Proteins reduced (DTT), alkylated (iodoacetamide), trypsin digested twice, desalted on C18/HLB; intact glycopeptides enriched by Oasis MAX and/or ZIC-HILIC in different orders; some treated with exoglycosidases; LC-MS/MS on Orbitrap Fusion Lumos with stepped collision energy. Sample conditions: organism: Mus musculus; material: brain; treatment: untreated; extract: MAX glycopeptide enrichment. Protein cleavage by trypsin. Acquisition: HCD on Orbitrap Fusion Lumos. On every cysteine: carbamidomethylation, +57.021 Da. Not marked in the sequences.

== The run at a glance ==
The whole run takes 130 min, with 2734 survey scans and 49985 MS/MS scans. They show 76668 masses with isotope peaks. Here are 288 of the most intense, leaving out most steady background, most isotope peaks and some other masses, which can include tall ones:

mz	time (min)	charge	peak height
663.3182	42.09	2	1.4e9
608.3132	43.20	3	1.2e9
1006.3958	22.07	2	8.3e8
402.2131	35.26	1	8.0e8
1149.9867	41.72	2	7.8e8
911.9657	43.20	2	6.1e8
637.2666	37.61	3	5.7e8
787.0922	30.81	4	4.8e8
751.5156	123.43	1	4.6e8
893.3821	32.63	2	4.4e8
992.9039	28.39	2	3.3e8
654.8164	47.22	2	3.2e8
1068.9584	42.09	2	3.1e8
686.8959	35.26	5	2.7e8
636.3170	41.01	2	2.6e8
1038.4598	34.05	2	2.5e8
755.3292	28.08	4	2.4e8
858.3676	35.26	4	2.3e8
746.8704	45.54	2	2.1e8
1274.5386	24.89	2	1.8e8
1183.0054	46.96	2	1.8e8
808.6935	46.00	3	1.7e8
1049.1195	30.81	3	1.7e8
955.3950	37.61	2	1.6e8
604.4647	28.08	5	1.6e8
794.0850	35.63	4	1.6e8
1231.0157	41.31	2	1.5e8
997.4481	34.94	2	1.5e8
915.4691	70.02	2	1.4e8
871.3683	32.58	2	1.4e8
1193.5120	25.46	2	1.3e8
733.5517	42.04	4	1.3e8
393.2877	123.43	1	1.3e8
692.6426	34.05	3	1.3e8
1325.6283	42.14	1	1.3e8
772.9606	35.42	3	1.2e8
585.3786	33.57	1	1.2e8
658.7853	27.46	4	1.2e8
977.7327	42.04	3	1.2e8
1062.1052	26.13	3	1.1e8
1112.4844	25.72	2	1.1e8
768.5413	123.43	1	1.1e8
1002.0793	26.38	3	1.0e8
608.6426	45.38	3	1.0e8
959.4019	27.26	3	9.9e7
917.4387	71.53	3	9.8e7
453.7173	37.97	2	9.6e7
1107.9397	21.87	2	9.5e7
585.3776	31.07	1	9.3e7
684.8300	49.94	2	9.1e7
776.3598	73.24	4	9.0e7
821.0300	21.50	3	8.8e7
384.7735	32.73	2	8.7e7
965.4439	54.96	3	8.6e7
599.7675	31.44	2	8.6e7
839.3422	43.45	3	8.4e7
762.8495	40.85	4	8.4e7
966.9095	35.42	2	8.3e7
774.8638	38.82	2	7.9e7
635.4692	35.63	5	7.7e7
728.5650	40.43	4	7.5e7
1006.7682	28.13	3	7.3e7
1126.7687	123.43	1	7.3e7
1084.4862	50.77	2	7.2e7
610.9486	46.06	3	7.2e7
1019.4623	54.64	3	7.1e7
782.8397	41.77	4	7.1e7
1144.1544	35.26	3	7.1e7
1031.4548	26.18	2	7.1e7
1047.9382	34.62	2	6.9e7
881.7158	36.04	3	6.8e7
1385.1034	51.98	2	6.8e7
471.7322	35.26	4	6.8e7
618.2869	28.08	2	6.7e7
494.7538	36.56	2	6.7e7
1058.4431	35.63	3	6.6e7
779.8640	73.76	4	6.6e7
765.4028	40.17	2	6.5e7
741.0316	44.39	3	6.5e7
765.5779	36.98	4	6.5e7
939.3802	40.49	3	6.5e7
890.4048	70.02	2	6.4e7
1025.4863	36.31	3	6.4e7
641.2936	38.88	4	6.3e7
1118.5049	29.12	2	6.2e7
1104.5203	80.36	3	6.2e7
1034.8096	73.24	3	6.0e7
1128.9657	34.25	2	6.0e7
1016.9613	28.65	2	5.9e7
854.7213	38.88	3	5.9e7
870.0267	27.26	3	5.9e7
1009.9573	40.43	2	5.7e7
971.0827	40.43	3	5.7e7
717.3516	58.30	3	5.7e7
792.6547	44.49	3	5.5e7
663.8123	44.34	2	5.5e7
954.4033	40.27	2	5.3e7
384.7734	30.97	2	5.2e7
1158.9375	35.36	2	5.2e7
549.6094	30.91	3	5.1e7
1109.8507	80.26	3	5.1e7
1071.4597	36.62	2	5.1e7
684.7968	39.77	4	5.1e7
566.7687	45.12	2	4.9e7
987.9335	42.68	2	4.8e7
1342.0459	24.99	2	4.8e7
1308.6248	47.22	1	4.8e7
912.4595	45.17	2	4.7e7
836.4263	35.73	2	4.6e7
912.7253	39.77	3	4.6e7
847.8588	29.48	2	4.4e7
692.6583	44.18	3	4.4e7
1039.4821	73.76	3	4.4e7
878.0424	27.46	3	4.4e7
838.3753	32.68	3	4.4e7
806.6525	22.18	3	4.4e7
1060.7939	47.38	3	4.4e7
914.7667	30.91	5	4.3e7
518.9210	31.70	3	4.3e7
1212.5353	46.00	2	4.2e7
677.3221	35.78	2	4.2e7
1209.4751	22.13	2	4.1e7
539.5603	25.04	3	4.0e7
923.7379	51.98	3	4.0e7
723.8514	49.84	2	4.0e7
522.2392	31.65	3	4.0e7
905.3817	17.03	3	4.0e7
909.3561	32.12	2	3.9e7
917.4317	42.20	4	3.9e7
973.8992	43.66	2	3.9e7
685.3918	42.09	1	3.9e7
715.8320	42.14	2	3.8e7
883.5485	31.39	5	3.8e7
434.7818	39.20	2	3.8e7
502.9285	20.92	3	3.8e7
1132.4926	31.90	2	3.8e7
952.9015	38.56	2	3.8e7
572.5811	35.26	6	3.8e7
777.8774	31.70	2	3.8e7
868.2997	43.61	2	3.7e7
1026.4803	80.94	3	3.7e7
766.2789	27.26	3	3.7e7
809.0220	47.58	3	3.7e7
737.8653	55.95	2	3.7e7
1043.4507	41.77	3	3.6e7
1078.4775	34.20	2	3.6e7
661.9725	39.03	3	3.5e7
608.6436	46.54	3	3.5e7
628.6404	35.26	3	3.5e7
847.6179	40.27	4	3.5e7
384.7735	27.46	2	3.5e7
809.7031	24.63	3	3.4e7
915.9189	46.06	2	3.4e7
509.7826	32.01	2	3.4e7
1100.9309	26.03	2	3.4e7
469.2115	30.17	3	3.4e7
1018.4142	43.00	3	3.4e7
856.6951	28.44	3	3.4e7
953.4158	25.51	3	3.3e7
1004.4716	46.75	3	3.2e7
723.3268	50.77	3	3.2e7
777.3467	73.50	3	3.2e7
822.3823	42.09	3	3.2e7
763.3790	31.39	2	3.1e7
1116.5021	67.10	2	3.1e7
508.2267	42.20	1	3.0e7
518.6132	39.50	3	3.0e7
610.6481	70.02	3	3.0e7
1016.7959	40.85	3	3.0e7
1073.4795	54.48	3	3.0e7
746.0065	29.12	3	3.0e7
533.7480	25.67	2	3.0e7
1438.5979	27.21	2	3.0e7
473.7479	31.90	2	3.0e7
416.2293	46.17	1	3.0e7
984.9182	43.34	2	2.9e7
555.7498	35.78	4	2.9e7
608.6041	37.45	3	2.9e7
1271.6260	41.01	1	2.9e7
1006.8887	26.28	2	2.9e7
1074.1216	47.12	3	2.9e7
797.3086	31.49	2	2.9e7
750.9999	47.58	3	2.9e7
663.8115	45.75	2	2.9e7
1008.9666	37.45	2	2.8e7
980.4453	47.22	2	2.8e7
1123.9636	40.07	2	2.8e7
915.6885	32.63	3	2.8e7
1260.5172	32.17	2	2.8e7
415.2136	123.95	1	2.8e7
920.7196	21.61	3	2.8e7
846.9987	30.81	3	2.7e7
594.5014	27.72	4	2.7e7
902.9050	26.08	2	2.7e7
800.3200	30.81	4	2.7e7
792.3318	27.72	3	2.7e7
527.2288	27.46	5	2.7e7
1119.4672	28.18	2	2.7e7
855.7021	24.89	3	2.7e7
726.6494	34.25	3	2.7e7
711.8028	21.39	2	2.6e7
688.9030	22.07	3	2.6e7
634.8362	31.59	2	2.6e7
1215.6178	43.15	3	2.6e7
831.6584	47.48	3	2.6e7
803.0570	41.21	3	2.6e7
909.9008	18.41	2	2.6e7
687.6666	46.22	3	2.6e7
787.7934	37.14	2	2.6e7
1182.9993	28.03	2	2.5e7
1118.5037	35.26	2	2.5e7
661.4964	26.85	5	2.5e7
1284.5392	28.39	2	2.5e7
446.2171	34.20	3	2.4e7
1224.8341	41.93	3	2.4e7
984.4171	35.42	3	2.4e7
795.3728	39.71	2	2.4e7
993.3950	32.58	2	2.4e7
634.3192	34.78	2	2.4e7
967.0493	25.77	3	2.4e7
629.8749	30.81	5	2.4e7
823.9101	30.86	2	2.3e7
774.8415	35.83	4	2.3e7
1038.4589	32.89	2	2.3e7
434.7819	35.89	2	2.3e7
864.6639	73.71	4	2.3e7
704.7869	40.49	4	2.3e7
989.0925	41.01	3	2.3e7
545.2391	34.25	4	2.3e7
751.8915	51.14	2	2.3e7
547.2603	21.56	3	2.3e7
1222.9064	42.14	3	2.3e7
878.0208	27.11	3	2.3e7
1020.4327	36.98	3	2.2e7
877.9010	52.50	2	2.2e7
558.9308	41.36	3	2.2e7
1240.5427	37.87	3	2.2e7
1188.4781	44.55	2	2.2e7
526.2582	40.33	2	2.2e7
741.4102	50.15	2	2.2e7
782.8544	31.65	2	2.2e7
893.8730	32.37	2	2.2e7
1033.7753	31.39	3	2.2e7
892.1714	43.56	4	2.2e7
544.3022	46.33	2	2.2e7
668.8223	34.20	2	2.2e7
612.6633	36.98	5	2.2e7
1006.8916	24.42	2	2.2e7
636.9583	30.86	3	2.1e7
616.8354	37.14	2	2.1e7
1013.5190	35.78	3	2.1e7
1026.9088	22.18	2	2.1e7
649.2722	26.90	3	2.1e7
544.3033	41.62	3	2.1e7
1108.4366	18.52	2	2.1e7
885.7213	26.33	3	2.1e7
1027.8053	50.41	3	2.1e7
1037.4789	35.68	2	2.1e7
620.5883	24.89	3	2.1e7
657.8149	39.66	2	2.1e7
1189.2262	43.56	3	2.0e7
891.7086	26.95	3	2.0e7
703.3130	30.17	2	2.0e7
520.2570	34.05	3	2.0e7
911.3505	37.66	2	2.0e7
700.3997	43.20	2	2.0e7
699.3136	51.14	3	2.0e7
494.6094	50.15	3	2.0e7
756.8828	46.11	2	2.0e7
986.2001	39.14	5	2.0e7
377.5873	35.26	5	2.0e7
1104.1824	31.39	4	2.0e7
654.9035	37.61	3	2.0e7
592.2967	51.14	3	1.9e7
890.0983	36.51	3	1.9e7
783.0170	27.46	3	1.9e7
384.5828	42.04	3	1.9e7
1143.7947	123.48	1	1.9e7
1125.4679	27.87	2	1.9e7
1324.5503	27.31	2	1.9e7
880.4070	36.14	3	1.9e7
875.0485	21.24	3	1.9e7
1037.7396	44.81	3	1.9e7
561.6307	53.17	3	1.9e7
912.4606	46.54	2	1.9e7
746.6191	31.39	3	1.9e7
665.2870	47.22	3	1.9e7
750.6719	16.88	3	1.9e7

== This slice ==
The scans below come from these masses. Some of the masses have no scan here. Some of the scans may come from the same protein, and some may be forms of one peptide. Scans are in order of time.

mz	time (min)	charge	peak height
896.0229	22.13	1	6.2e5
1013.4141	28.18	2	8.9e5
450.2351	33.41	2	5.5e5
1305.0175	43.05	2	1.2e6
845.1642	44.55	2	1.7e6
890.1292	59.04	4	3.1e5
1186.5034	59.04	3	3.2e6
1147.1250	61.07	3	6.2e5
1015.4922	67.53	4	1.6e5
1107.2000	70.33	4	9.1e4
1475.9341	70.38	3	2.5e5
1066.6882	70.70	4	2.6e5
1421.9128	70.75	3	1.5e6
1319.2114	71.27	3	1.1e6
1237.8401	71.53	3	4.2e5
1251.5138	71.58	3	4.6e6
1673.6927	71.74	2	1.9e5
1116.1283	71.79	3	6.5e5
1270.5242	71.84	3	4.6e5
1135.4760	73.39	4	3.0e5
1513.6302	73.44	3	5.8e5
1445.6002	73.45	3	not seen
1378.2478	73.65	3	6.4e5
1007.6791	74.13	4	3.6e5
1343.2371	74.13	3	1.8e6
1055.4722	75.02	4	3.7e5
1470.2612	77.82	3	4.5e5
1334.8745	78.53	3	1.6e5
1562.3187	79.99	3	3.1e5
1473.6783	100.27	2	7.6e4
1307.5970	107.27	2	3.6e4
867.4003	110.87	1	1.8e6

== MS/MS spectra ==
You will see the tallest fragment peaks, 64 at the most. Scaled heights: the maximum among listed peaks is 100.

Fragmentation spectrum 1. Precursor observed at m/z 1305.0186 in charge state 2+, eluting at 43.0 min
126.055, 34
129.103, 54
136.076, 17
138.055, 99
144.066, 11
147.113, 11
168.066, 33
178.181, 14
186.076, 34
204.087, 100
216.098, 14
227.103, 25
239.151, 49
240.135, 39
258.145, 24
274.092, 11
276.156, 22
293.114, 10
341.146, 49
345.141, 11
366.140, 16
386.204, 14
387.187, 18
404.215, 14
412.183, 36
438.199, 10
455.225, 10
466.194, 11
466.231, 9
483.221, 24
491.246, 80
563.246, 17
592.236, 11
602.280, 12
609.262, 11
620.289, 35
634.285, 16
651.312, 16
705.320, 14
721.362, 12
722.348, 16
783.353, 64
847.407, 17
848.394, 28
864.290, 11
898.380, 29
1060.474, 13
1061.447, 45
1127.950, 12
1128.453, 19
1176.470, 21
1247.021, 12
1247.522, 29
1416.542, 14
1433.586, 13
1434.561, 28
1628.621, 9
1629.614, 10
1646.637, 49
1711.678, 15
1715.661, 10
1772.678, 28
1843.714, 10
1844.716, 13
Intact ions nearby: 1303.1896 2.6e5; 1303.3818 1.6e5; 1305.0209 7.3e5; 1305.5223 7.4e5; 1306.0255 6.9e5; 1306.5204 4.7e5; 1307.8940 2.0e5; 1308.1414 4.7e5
Sequences that fit:
* QKPENAAGS(+79.97)PDEEDYDYESQEK - confident
Fragment ions:
ion	m/z
y1-H2O	129.103
Y immonium	136.076
y1	147.113
int(SQ)	216.098
int(PE)	227.103
b2-H2O	239.151
b2-NH3	240.135
y2-H2O	258.145
y2	276.156
int(YE)	293.114
int(PEN)	341.146
int(ESQ)	345.141
y3-H2O	386.204
y3-NH3	387.187
y3	404.215
int(PENA)	412.183
b4-NH3	466.231
int(PENAA)	483.221
y4	491.246
y5-H2O	602.280
y5	620.289
b6-NH3	651.312
b7-H2O	721.362
b7-NH3	722.348
y6	783.353
y7	898.380
y8	1061.447
y20-H3PO4(2+)	1127.950
y20-H3PO4(2+) M+1	1128.453
y9	1176.470
b13-NH3	1416.542
y11	1434.561
y13-H2O	1628.621
y13-NH3	1629.614
y13	1646.637
y14-H3PO4	1715.661
y15-H3PO4	1772.678
y16-H3PO4	1843.714
y16-H3PO4 M+1	1844.716

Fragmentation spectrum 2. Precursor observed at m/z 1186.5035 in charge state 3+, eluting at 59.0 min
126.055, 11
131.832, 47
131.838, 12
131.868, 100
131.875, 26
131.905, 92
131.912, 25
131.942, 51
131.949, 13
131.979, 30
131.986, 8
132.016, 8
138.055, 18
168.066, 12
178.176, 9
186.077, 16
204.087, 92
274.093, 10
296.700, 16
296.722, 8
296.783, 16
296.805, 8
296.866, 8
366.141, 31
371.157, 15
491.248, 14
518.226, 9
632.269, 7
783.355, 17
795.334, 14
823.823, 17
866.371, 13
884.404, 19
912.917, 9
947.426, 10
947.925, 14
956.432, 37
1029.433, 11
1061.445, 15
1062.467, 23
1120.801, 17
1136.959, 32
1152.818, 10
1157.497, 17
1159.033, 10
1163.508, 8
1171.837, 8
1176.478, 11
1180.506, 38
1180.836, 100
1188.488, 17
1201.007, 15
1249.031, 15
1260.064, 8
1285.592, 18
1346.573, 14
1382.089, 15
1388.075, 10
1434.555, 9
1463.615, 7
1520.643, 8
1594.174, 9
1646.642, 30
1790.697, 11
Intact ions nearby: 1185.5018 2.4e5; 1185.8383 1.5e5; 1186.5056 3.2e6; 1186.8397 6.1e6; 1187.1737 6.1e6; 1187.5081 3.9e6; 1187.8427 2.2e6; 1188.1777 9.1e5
Compared with scan 1, this peptide measures about 948.47 Da heavier. Recurring here: that scan's y4, y6, y8, y9, y11 and y13.
Sequences that fit:
* TPGDFNYAYQKPENAAGSPDEEDYDYESQEK - probable
* PTGDFNYAYQKPENAAGSPDEEDYDYESQEK - unlikely
These differ by one swap of neighbours.
Fragment ions for the first candidate:
ion	m/z
b4	371.157
y4	491.248
b5	518.226
b6	632.269
y6	783.355
b7	795.334
y13(2+)	823.823
b8	866.371
b16(2+)	884.404
b17(2+)	912.917
b18-H2O(2+)	947.426
b18-NH3(2+)	947.925
b18(2+)	956.432
b9	1029.433
y8	1061.445
b20(2+)	1062.467
y20(2+)	1136.959
y30(3+)	1152.818
b10	1157.497
y9	1176.478
prec-H2O(3+)	1180.506
prec-NH3(3+)	1180.836
y21(2+)	1201.007
b23(2+)	1249.031
b11	1285.592
y23(2+)	1346.573
y24(2+)	1382.089
b25(2+)	1388.075
y11	1434.555
y25(2+)	1463.615
y26(2+)	1520.643
y27(2+)	1594.174
y13	1646.642
y15	1790.697

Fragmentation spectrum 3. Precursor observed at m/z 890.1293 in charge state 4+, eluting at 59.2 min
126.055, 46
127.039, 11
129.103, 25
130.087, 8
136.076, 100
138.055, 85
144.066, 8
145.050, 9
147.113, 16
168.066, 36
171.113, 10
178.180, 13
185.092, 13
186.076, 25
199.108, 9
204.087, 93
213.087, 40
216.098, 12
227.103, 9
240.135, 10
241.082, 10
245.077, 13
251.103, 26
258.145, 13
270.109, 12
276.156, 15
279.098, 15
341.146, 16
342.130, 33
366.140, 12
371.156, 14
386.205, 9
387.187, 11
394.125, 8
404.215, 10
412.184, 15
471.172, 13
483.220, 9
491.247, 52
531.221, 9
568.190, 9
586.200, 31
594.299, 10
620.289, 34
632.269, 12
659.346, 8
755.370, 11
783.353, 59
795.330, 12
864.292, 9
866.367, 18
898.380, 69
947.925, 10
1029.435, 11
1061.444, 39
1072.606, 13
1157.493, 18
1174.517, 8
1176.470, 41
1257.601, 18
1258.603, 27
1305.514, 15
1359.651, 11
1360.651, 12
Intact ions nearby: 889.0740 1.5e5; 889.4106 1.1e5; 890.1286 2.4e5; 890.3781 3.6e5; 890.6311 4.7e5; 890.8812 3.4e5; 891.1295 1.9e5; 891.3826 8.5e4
The same neutral mass as scan 2, at another charge and at about the same time. Shared peaks include scan 2's b7, b8, b9, b10, y4, y6, y8 and y9.
Sequences that fit:
* TPGDFNYAYQKPENAAGSPDEEDYDYESQEK - confident
Fragment ions:
ion	m/z
y1-H2O	129.103
y1-NH3	130.087
Y immonium	136.076
y1	147.113
a2	171.113
int(SP)	185.092
b2	199.108
int(PD)	213.087
int(SQ)	216.098
int(PE)	227.103
int(DE)	245.077
int(DY-CO)	251.103
y2-H2O	258.145
int(PGD)	270.109
y2	276.156
int(DY)	279.098
int(PEN)	341.146
int(PDE)	342.130
b4	371.156
y3-H2O	386.205
y3-NH3	387.187
int(DYD)	394.125
y3	404.215
int(PENA)	412.184
int(PDEE)	471.172
int(PENAA)	483.220
y4	491.247
y8(2+)	531.221
int(PDEED)	586.200
y5	620.289
b6	632.269
y6	783.353
b7	795.330
b8	866.367
y7	898.380
b18-NH3(2+)	947.925
b9	1029.435
y8	1061.444
b10	1157.493
y9	1176.470
y10	1305.514

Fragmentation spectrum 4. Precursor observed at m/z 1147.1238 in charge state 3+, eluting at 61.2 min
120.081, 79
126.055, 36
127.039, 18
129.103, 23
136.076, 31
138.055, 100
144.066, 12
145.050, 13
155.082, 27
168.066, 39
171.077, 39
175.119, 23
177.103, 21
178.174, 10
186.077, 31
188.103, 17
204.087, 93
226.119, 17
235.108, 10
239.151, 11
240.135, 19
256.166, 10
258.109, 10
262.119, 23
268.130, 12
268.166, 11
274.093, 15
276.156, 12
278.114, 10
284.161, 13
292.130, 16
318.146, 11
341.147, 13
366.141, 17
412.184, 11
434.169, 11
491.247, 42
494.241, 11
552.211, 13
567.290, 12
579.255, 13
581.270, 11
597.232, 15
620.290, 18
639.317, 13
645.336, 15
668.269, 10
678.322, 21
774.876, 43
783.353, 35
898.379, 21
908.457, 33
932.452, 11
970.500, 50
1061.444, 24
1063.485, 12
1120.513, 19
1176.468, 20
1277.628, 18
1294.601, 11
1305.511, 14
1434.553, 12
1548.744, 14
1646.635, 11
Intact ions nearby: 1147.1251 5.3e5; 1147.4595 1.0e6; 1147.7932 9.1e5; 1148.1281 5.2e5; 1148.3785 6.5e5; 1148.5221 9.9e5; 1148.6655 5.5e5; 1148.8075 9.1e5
Relative to scan 1, the neutral mass is about 830.33 Da heavier. Recurring here: that scan's y4, y5, y6, y7, y8, y9, y11 and y13.
Sequences that fit:
* GDFNYAYQKPENAAGS(+79.97)PDEEDYDYESQEK - likely
* GDFNYAY(+79.97)QKPENAAGSPDEEDYDYESQEK - unlikely
The fragments leave the site open.
Fragment ions for the first candidate:
ion	m/z
F immonium	120.081
y1-H2O	129.103
Y immonium	136.076
y2	276.156
a3	292.130
int(PEN)	341.147
int(PENA)	412.184
b4	434.169
y4	491.247
b5	597.232
y5	620.290
b6	668.269
y6	783.353
y7	898.379
y8	1061.444
y9	1176.468
y10	1305.511
y11	1434.553
y13	1646.635

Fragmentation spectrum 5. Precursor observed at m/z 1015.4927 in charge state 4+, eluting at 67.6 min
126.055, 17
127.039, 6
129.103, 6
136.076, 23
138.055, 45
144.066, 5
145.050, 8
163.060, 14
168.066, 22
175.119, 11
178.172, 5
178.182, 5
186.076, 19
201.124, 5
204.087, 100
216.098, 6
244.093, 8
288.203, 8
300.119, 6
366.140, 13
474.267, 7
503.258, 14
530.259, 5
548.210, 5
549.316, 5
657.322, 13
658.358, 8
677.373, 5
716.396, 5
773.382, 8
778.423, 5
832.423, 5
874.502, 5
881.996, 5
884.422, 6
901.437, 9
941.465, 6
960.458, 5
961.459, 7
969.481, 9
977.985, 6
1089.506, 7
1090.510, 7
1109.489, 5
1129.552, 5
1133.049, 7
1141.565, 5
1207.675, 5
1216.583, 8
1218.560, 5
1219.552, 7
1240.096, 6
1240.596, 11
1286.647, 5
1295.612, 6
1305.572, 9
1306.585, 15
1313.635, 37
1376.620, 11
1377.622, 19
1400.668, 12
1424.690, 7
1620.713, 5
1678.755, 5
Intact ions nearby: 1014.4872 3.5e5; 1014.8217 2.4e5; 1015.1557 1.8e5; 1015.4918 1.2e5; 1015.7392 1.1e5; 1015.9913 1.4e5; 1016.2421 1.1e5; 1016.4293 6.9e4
Sequences that fit:
* QSPDHPTLGASVLHITENGPTEVDYSPSDIQDSSLSHK - probable
Fragment ions:
ion	m/z
y1-H2O	129.103
Y immonium	136.076
b2	216.098
int(SPD)	300.119
b5-NH3	548.210
y12(2+)	657.322
y6	658.358
y7	773.382
y8-NH3	884.422
y8	901.437
b19-NH3(2+)	969.481
b19(2+)	977.985
y10	1129.552
b22-NH3(2+)	1133.049
b22(2+)	1141.565
y11	1216.583
b24-NH3(2+)	1240.096
b24-NH3(2+) M+1	1240.596
b13-NH3	1286.647
y12-H2O	1295.612
y12	1313.635
y13	1400.668
y15	1678.755

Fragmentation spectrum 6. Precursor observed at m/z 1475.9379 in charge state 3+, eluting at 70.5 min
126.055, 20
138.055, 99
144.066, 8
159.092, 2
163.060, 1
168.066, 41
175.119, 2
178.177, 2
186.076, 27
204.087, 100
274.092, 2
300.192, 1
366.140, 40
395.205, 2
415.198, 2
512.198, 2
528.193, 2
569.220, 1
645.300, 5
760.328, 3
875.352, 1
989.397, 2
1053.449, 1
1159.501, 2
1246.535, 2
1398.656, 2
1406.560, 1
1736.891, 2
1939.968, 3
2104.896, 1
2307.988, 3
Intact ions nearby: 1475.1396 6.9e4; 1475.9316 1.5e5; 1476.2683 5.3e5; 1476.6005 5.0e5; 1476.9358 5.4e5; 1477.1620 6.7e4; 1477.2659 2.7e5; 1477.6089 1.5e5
Sequences that fit:
* LDWLGNCSGLNDDSYGYR with an N-glycan of about 2321 Da, composition not settled - probable
Fragment ions:
ion	m/z
oxonium HexNAc fragment	138.055
oxonium HexNAc fragment	144.066
W immonium	159.092
oxonium HexNAc-2H2O	168.066
y1	175.119
oxonium HexNAc-H2O	186.076
oxonium HexNAc	204.087
oxonium HexHexNAc	366.140
y3	395.205
b3	415.198
oxonium HexHexNAcFuc	512.198
oxonium Hex2HexNAc	528.193
y5	645.300
y6	760.328
y7	875.352
y8	989.397
y10	1159.501
y11	1246.535
y12	1406.560
Y0	2104.896
Y1	2307.988

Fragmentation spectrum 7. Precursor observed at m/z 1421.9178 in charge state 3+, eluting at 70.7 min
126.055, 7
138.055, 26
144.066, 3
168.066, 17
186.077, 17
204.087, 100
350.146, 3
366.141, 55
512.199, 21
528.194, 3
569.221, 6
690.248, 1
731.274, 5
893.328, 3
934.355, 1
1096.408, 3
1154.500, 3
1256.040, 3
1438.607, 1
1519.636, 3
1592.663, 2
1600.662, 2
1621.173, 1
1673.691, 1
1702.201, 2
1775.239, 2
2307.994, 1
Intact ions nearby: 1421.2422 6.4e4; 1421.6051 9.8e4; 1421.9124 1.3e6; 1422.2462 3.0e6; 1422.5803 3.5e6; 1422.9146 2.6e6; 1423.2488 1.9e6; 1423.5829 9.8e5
Sequences that fit: no confident match

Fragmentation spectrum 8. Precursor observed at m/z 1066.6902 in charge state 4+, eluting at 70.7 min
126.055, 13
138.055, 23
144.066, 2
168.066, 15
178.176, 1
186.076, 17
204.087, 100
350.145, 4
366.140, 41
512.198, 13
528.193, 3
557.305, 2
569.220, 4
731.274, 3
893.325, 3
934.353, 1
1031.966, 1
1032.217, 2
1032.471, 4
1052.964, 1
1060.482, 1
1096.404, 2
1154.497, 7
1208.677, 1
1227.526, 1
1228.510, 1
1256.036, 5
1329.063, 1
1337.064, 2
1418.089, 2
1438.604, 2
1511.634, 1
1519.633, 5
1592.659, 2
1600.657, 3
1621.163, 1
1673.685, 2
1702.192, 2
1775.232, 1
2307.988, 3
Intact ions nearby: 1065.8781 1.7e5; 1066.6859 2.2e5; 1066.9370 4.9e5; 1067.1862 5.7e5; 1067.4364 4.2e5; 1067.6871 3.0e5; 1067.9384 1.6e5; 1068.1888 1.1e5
Sequences that fit: no peptide assigned

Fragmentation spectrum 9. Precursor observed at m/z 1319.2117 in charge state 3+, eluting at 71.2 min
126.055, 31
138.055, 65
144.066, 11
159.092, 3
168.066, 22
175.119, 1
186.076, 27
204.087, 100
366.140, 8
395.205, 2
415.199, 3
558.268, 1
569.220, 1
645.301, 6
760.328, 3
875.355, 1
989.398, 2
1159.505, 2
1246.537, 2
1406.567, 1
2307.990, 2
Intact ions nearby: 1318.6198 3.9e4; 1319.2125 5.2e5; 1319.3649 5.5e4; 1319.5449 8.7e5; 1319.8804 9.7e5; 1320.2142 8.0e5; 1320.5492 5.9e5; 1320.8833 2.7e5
Sequences that fit: no peptide assigned

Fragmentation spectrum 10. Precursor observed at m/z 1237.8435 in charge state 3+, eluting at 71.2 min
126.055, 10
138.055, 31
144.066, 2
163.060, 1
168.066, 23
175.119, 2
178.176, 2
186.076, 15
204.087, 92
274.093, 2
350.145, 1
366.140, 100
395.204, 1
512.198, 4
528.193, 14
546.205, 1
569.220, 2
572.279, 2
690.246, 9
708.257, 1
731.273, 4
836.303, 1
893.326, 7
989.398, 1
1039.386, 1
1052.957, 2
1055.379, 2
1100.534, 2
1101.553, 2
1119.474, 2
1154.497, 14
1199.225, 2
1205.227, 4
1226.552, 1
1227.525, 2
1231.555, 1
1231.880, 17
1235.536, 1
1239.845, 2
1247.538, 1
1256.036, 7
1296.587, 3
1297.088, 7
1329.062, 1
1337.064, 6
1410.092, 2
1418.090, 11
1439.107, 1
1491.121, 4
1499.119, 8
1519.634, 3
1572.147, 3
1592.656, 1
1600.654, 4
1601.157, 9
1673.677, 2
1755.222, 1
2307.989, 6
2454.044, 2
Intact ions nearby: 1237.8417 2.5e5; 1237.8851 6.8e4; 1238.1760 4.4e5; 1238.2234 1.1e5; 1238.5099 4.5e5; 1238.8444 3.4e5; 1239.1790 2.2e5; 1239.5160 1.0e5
Sequences that fit: not identified

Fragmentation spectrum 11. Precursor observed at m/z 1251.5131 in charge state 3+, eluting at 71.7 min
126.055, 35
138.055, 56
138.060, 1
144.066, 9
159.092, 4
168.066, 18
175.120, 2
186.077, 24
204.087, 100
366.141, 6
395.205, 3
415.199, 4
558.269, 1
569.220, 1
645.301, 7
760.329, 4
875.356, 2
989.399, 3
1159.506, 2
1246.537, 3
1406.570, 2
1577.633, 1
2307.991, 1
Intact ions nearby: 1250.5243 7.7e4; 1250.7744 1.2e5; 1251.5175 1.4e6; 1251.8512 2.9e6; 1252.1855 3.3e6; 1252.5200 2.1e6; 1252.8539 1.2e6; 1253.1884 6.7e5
Sequences that fit: no reliable match

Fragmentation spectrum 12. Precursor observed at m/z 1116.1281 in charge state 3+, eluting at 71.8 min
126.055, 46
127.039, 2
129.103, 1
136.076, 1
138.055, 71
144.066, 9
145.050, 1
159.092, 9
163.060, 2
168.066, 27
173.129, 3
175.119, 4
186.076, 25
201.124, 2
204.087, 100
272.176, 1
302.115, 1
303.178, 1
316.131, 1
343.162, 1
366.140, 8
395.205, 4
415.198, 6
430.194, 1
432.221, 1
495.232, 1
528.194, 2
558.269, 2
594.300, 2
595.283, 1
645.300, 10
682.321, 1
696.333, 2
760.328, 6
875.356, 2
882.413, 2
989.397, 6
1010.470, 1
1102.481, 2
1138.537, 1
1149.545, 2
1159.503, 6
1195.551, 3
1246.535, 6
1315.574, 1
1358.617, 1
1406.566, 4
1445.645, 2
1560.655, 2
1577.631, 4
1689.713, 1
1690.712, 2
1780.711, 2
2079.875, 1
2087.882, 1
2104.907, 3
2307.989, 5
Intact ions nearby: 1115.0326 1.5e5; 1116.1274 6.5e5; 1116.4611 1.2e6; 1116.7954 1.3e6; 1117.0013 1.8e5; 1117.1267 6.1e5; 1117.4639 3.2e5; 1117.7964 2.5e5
Sequences that fit:
* LDWLGNCSGLNDDSYGYR with an N-glycan of about 1241 Da, composition not settled - probable
Fragment ions:
ion	m/z
Y immonium	136.076
oxonium HexNAc fragment	138.055
oxonium HexNAc fragment	144.066
W immonium	159.092
oxonium HexNAc-2H2O	168.066
y1	175.119
oxonium HexNAc-H2O	186.076
a2	201.124
oxonium HexNAc	204.087
int(DW)	302.115
int(LND)	343.162
oxonium HexHexNAc	366.140
y3	395.205
b3	415.198
oxonium Hex2HexNAc	528.194
y4	558.269
y5	645.300
b6-NH3	682.321
y6	760.328
y7	875.356
y8	989.397
y9	1102.481
y10	1159.503
y11	1246.535
y12	1406.566
y14	1577.631
y15	1690.712
Y0	2104.907
Y1	2307.989

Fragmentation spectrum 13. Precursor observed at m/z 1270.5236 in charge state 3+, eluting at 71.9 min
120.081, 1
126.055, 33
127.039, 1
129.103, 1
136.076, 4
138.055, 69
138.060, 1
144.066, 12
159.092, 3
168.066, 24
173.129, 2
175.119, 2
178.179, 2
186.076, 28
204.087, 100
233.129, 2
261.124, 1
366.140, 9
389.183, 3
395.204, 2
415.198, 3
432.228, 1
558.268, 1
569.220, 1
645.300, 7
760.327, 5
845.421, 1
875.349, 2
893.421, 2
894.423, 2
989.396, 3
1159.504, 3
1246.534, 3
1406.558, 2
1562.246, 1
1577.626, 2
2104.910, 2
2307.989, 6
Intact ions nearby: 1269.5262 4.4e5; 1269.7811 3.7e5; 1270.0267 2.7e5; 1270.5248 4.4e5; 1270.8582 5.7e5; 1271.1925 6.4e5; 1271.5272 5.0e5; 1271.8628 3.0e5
Sequences that fit:
* LDWLGN(+1704.63)CSGLNDDSYGYR - probable
Fragment ions:
ion	m/z
Y immonium	136.076
oxonium HexNAc fragment	138.055
oxonium HexNAc fragment	144.066
W immonium	159.092
oxonium HexNAc-2H2O	168.066
y1	175.119
oxonium HexNAc-H2O	186.076
oxonium HexNAc	204.087
oxonium HexHexNAc	366.140
y3	395.204
b3	415.198
y4	558.268
y5	645.300
y6	760.327
y7	875.349
y8	989.396
y10	1159.504
y11	1246.534
y12	1406.558
y14	1577.626
Y0	2104.910
Y1	2307.989

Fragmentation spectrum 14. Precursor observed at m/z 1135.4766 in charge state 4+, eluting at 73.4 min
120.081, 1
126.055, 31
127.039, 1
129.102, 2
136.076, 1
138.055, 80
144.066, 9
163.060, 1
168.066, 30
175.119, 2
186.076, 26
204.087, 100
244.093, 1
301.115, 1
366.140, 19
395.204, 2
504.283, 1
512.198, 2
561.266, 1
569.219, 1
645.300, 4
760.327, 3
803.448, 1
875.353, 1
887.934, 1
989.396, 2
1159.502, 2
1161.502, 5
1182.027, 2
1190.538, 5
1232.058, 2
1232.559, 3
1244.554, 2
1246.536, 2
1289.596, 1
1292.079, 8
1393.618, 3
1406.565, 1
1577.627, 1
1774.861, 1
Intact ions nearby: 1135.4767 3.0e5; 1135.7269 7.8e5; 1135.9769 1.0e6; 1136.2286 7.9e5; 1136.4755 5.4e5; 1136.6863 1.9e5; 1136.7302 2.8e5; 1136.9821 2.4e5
Sequences that fit:
* FKLDWLGNCSGLNDDSYGYR with an N-glycan of about 2159 Da, composition not settled - probable
Fragment ions:
ion	m/z
F immonium	120.081
Y immonium	136.076
oxonium HexNAc fragment	138.055
oxonium HexNAc fragment	144.066
oxonium HexNAc-2H2O	168.066
y1	175.119
oxonium HexNAc-H2O	186.076
oxonium HexNAc	204.087
oxonium HexHexNAc	366.140
y3	395.204
b4	504.283
oxonium HexHexNAcFuc	512.198
y5	645.300
y6	760.327
b6	803.448
y7	875.353
y8	989.396
y10	1159.502
Y0(2+)	1190.538
y11	1246.536
Y1(2+)	1292.079
Y2(2+)	1393.618
y12	1406.565
y14	1577.627

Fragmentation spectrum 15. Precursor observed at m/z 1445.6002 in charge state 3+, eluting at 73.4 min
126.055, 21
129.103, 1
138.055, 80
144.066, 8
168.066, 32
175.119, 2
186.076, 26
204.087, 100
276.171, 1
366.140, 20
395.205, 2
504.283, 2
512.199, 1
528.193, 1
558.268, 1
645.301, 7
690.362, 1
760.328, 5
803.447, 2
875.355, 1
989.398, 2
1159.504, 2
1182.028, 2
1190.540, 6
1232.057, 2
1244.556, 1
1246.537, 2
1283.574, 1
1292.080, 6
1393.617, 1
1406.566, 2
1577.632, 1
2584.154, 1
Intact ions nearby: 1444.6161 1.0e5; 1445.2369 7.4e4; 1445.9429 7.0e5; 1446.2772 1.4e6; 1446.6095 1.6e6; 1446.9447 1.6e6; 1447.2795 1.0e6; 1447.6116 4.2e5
Sequences that fit:
* FKLDWLGNCSGLNDDSYGYR, glycosylated (about 1955 Da of glycan, composition uncertain) - probable
Fragment ions:
ion	m/z
oxonium HexNAc fragment	138.055
oxonium HexNAc fragment	144.066
oxonium HexNAc-2H2O	168.066
y1	175.119
oxonium HexNAc-H2O	186.076
oxonium HexNAc	204.087
b2	276.171
oxonium HexHexNAc	366.140
y3	395.205
b4	504.283
oxonium Hex2HexNAc	528.193
y4	558.268
y5	645.301
b5	690.362
y6	760.328
b6	803.447
y7	875.355
y8	989.398
y10	1159.504
Y0(2+)	1190.540
y11	1246.537
Y1(2+)	1292.080
Y2(2+)	1393.617
y12	1406.566
y14	1577.632

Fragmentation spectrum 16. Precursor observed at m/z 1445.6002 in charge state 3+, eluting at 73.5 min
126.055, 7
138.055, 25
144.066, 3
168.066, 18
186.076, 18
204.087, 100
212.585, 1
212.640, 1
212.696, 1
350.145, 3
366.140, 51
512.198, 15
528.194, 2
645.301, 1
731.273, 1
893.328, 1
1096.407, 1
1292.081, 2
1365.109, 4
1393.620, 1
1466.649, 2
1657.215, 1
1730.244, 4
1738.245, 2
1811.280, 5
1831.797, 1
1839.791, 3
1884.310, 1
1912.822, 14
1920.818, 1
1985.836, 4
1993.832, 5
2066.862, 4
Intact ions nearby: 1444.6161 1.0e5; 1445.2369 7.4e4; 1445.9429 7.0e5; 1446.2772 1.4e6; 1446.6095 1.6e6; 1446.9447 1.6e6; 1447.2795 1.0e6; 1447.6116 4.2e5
Sequences that fit: no peptide assigned

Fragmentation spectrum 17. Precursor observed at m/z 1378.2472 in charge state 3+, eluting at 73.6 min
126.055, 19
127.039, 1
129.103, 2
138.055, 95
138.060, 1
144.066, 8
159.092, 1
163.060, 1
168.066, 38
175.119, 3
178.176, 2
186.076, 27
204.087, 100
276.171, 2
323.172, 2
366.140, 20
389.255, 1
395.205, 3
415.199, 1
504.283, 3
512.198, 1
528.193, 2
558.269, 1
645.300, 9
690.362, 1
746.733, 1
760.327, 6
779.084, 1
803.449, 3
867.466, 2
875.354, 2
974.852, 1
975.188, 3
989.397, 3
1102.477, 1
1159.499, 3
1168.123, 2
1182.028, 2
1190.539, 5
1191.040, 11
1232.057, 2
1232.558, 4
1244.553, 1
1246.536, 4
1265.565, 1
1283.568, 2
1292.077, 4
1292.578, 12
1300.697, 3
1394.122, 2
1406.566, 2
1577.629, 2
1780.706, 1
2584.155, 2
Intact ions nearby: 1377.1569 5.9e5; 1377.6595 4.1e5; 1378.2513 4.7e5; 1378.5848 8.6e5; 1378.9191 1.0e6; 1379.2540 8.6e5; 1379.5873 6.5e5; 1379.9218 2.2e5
Sequences that fit:
* FKLDWLGNCSGLNDDSYGYR plus an N-glycan near 1753 Da; its composition is open - probable
Fragment ions:
ion	m/z
oxonium HexNAc fragment	138.055
oxonium HexNAc fragment	144.066
W immonium	159.092
oxonium HexNAc-2H2O	168.066
y1	175.119
oxonium HexNAc-H2O	186.076
oxonium HexNAc	204.087
b2	276.171
oxonium HexHexNAc	366.140
b3	389.255
y3	395.205
int(LDW)	415.199
b4	504.283
oxonium HexHexNAcFuc	512.198
oxonium Hex2HexNAc	528.193
y4	558.269
y5	645.300
b5	690.362
y6	760.327
b6	803.449
y7	875.354
y8	989.397
y9	1102.477
y10	1159.499
Y0(2+)	1190.539
Y0(2+) M+1	1191.040
y11	1246.536
Y1(2+)	1292.077
Y1(2+) M+1	1292.578
y12	1406.566
y14	1577.629

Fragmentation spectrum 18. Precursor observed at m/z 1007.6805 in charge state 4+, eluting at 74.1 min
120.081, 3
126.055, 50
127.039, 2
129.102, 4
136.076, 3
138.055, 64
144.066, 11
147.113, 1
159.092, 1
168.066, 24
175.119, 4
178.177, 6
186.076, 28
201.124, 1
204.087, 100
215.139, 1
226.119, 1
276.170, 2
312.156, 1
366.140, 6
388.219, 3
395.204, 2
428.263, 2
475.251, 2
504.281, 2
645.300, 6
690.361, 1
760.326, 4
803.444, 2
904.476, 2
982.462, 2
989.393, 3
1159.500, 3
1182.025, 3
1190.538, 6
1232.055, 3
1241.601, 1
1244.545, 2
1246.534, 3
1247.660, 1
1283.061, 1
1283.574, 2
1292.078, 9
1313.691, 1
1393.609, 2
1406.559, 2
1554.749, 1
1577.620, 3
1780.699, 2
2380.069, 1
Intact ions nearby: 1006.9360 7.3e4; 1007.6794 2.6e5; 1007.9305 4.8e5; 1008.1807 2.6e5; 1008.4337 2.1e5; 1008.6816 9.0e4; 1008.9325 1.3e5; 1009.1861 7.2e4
Sequences that fit:
* FKLDWLGNCSGLNDDSYGYR with an N-glycan of about 1648 Da, composition not settled - probable
Fragment ions:
ion	m/z
F immonium	120.081
Y immonium	136.076
oxonium HexNAc fragment	138.055
oxonium HexNAc fragment	144.066
W immonium	159.092
oxonium HexNAc-2H2O	168.066
y1	175.119
oxonium HexNAc-H2O	186.076
oxonium HexNAc	204.087
b2	276.170
oxonium HexHexNAc	366.140
y3	395.204
b4	504.281
y5	645.300
b5	690.361
y6	760.326
b6	803.444
y8	989.393
y10	1159.500
Y0(2+)	1190.538
y11	1246.534
Y1(2+)	1292.078
Y2(2+)	1393.609
y12	1406.559
y14	1577.620
Y0	2380.069

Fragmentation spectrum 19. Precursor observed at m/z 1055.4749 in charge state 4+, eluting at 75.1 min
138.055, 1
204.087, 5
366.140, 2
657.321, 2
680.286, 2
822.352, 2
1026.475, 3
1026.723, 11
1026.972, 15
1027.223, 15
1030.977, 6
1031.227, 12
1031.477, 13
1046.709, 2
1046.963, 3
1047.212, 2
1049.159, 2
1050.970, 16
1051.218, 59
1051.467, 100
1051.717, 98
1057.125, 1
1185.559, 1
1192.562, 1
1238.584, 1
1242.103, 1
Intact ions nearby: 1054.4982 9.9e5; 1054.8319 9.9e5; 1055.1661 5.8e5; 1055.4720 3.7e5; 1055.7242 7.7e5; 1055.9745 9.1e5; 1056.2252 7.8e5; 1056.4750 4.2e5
Sequences that fit:
* QS(+79.97)PDHPTLGASVLHITENGPTEVDYS(+79.97)PSDIQDSSLSHK - unlikely
* QSPDHPTLGAS(+79.97)VLHITENGPTEVDYS(+79.97)PSDIQDSSLSHK - unlikely
The fragments leave the site open.
Fragment ions for the first candidate:
ion	m/z
y12(2+)	657.321
y14(2+)	822.352
prec-H3PO4(4+)	1030.977
prec-H3PO4(4+) M+1	1031.227
prec-H3PO4(4+) M+2	1031.477
prec-H2O(4+)	1050.970
prec-NH3(4+)	1051.218
prec-NH3(4+) M+1	1051.467
prec-NH3(4+) M+2	1051.717

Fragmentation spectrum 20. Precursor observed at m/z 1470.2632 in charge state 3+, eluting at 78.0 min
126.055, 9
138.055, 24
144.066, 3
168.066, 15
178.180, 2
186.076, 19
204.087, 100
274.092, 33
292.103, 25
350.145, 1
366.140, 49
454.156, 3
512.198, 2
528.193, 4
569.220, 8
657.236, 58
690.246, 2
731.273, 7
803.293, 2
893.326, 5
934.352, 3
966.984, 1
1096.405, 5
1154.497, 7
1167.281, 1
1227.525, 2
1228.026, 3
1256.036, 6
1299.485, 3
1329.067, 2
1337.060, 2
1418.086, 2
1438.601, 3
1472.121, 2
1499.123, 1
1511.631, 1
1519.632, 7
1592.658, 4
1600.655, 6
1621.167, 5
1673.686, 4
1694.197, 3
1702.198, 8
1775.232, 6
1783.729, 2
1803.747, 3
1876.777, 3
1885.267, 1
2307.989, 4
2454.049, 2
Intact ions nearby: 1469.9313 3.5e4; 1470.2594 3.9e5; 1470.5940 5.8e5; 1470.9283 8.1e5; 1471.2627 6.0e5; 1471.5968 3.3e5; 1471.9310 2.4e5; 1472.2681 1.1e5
Sequences that fit: none found

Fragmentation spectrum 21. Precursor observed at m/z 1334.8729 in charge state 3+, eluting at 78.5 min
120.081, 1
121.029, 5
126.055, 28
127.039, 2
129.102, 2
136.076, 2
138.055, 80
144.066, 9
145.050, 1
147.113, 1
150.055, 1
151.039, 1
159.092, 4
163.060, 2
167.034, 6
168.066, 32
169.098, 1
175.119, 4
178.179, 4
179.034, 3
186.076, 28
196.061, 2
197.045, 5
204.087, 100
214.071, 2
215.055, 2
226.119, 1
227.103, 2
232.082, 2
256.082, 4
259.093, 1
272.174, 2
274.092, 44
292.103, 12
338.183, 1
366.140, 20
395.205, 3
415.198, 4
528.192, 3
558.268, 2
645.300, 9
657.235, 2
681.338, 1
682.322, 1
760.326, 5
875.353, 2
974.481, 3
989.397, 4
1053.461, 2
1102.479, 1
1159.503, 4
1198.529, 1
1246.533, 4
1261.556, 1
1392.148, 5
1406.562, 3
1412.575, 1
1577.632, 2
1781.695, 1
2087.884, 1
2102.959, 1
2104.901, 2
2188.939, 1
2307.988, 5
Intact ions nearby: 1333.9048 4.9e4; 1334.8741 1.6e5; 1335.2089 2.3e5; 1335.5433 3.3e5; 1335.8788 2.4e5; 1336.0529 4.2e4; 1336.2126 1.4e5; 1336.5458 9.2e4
Sequences that fit:
* LDWLGNCSGLNDDSYGYR plus an N-glycan near 1898 Da; its composition is open - probable
Fragment ions:
ion	m/z
Y immonium	136.076
oxonium HexNAc fragment	138.055
oxonium HexNAc fragment	144.066
W immonium	159.092
oxonium HexNAc-2H2O	168.066
y1	175.119
oxonium HexNAc-H2O	186.076
oxonium HexNAc	204.087
oxonium NeuAc-H2O	274.092
oxonium NeuAc	292.103
y2	338.183
oxonium HexHexNAc	366.140
y3	395.205
b3	415.198
oxonium Hex2HexNAc	528.192
y4	558.268
y5	645.300
oxonium HexHexNAcNeuAc	657.235
b6-H2O	681.338
b6-NH3	682.322
y6	760.326
y7	875.353
y8	989.397
y9	1102.479
y10	1159.503
y11	1246.533
y12	1406.562
y14	1577.632
Y0	2104.901
Y1	2307.988

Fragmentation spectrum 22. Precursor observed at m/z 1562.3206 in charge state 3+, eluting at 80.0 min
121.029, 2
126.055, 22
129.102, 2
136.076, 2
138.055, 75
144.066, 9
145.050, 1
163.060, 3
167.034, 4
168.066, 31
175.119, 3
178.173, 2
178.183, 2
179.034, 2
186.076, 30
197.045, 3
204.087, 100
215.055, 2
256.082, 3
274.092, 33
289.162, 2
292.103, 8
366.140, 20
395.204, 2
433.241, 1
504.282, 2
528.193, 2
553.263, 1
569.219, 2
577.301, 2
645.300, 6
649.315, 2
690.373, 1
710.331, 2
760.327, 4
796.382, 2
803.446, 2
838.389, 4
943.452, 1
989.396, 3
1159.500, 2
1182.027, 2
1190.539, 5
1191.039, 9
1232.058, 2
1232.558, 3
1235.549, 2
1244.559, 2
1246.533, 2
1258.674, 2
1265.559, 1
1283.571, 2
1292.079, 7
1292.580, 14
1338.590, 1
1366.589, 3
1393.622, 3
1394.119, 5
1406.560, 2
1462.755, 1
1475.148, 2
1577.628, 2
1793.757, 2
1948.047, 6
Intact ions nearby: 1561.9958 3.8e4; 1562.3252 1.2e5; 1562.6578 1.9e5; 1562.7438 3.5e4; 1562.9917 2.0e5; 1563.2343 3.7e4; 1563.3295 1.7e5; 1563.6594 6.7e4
Sequences that fit:
* FKLDWLGNCSGLNDDSYGYR carrying about 2305 Da of N-glycan of unsettled composition - probable
Fragment ions:
ion	m/z
Y immonium	136.076
oxonium HexNAc fragment	138.055
oxonium HexNAc fragment	144.066
oxonium HexNAc-2H2O	168.066
y1	175.119
oxonium HexNAc-H2O	186.076
oxonium HexNAc	204.087
oxonium HexHexNAc	366.140
y3	395.204
b4	504.282
oxonium Hex2HexNAc	528.193
y5	645.300
y6	760.327
b6	803.446
y8	989.396
y10	1159.500
Y0(2+)	1190.539
Y0(2+) M+1	1191.039
y11	1246.533
Y1(2+)	1292.079
Y1(2+) M+1	1292.580
Y2(2+)	1393.622
Y2(2+) M+1	1394.119
y12	1406.560
y14	1577.628

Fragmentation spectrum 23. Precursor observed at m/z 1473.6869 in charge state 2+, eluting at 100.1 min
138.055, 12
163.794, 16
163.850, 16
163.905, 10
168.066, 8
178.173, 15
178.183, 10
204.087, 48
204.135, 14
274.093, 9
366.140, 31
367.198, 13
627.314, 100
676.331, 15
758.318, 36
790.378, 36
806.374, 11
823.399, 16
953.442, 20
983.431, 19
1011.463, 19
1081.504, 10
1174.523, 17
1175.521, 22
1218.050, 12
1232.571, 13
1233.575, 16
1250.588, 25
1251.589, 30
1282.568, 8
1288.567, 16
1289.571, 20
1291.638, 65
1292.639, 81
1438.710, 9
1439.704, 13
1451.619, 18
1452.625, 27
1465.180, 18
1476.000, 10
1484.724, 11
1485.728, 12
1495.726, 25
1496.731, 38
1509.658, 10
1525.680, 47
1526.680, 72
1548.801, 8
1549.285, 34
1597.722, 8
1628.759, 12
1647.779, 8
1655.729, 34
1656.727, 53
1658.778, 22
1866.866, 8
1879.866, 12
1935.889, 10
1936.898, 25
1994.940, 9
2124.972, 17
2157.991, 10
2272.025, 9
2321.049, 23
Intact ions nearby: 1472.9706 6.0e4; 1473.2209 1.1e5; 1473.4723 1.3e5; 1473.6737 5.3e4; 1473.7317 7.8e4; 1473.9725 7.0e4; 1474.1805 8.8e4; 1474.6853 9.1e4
Sequences that fit:
* VGNIEYFGMGGYYGFPLQYYPYYGK - confident
Fragment ions:
ion	m/z
y2	204.135
y3	367.198
y5	627.314
b6	676.331
y6	790.378
b7-NH3	806.374
b7	823.399
y7	953.442
b9	1011.463
y8	1081.504
b12	1288.567
b12 M+1	1289.571
y10	1291.638
y10 M+1	1292.639
y11	1438.710
y11 M+1	1439.704
b13	1451.619
b13 M+1	1452.625
y12	1495.726
y12 M+1	1496.731
b15	1655.729
b15 M+1	1656.727
y13	1658.778
y16	1935.889

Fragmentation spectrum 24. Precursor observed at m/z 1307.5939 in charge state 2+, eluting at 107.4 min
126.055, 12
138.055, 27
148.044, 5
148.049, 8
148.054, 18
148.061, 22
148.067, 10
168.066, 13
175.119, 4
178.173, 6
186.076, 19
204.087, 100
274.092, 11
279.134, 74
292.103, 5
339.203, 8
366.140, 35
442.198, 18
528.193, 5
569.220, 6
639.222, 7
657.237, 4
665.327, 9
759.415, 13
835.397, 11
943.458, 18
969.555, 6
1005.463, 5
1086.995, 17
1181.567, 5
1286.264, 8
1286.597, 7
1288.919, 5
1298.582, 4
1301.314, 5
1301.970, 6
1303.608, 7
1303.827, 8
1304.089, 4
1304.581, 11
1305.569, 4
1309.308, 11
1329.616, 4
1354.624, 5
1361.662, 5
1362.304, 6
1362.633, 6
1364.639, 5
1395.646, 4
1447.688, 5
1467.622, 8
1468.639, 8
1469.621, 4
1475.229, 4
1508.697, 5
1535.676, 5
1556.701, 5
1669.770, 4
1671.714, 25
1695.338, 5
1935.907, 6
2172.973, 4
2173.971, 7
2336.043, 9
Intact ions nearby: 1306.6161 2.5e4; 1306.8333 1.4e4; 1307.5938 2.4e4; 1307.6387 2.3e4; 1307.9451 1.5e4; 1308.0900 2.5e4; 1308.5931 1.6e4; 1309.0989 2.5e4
Sequences that fit:
* VGNIEYFGM(+15.99)GGYYGFPLQYYPY - possible
Fragment ions:
ion	m/z
y2	279.134
int(PLQ)	339.203
y3	442.198
int(PLQYY)	665.327
y7	943.458
prec-H2O(2+)	1298.582
b13	1467.622
b15	1671.714
b19	2172.973
b19 M+1	2173.971
b20	2336.043

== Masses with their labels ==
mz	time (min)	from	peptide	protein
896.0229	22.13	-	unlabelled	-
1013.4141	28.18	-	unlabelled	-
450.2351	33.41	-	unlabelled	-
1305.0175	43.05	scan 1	QKPENAAGS(+79.97)PDEEDYDYESQEK	Map1b
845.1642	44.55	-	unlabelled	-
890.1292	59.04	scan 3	TPGDFNYAYQKPENAAGSPDEEDYDYESQEK	Map1b
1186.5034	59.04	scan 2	TPGDFNYAYQKPENAAGSPDEEDYDYESQEK	Map1b
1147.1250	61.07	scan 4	GDFNYAYQKPENAAGS(+79.97)PDEEDYDYESQEK (site uncertain)	Map1b
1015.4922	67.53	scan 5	QSPDHPTLGASVLHITENGPTEVDYSPSDIQDSSLSHK	Map1b
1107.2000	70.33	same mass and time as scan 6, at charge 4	LDWLGNCSGLNDDSYGYR with an N-glycan of about 2321 Da, composition not settled	Atp1b1
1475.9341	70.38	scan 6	LDWLGNCSGLNDDSYGYR plus an N-glycan near 2321 Da; its composition is open	Atp1b1
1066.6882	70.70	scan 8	unlabelled	-
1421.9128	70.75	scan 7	unlabelled	-
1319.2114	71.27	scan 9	unlabelled	-
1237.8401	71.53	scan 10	unlabelled	-
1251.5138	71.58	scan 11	unlabelled	-
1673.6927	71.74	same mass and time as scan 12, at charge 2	LDWLGNCSGLNDDSYGYR with an N-glycan of about 1241 Da, composition not settled	Atp1b1
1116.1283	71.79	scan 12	LDWLGNCSGLNDDSYGYR with an N-glycan of about 1241 Da, composition not settled	Atp1b1
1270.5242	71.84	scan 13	LDWLGN(+1704.63)CSGLNDDSYGYR	Atp1b1
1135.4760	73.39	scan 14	FKLDWLGNCSGLNDDSYGYR carrying about 2159 Da of N-glycan of unsettled composition	Atp1b1
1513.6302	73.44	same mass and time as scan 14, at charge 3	FKLDWLGNCSGLNDDSYGYR plus an N-glycan near 2159 Da; its composition is open	Atp1b1
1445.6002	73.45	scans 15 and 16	FKLDWLGNCSGLNDDSYGYR with an N-glycan of about 1955 Da, composition not settled	Atp1b1
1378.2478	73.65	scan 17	FKLDWLGNCSGLNDDSYGYR plus an N-glycan near 1753 Da; its composition is open	Atp1b1
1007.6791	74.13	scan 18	FKLDWLGNCSGLNDDSYGYR plus an N-glycan near 1648 Da; its composition is open	Atp1b1
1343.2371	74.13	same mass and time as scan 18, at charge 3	FKLDWLGNCSGLNDDSYGYR with an N-glycan of about 1648 Da, composition not settled	Atp1b1
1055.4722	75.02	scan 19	QS(+79.97)PDHPTLGASVLHITENGPTEVDYS(+79.97)PSDIQDSSLSHK (only a guess)	Map1b, if the peptide is right
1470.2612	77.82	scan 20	unlabelled	-
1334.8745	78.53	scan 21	LDWLGNCSGLNDDSYGYR carrying about 1898 Da of N-glycan of unsettled composition	Atp1b1
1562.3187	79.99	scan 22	FKLDWLGNCSGLNDDSYGYR plus an N-glycan near 2305 Da; its composition is open	Atp1b1
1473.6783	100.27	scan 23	VGNIEYFGMGGYYGFPLQYYPYYGK	Atp1b1
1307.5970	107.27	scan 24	VGNIEYFGM(+15.99)GGYYGFPLQYYPY (uncertain)	Atp1b1, if the peptide is right
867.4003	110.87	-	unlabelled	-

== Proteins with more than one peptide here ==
- Scans 1, 2, 3, 4 and 5: 4 peptides of Microtubule-associated protein 1B (Map1b, P14873). These scans cover residues 1661-1698 and 1860-1890 of its 2464 residues. Scan 19 may belong here too.
- Scans 6, 12, 13, 14, 15, 17, 18, 21, 22 and 23: 3 peptides of Sodium/potassium-transporting ATPase subunit beta-1 (Atp1b1, P14094). These scans cover residues 151-170 and 225-249 of its 304 residues. Scan 24 may belong here too.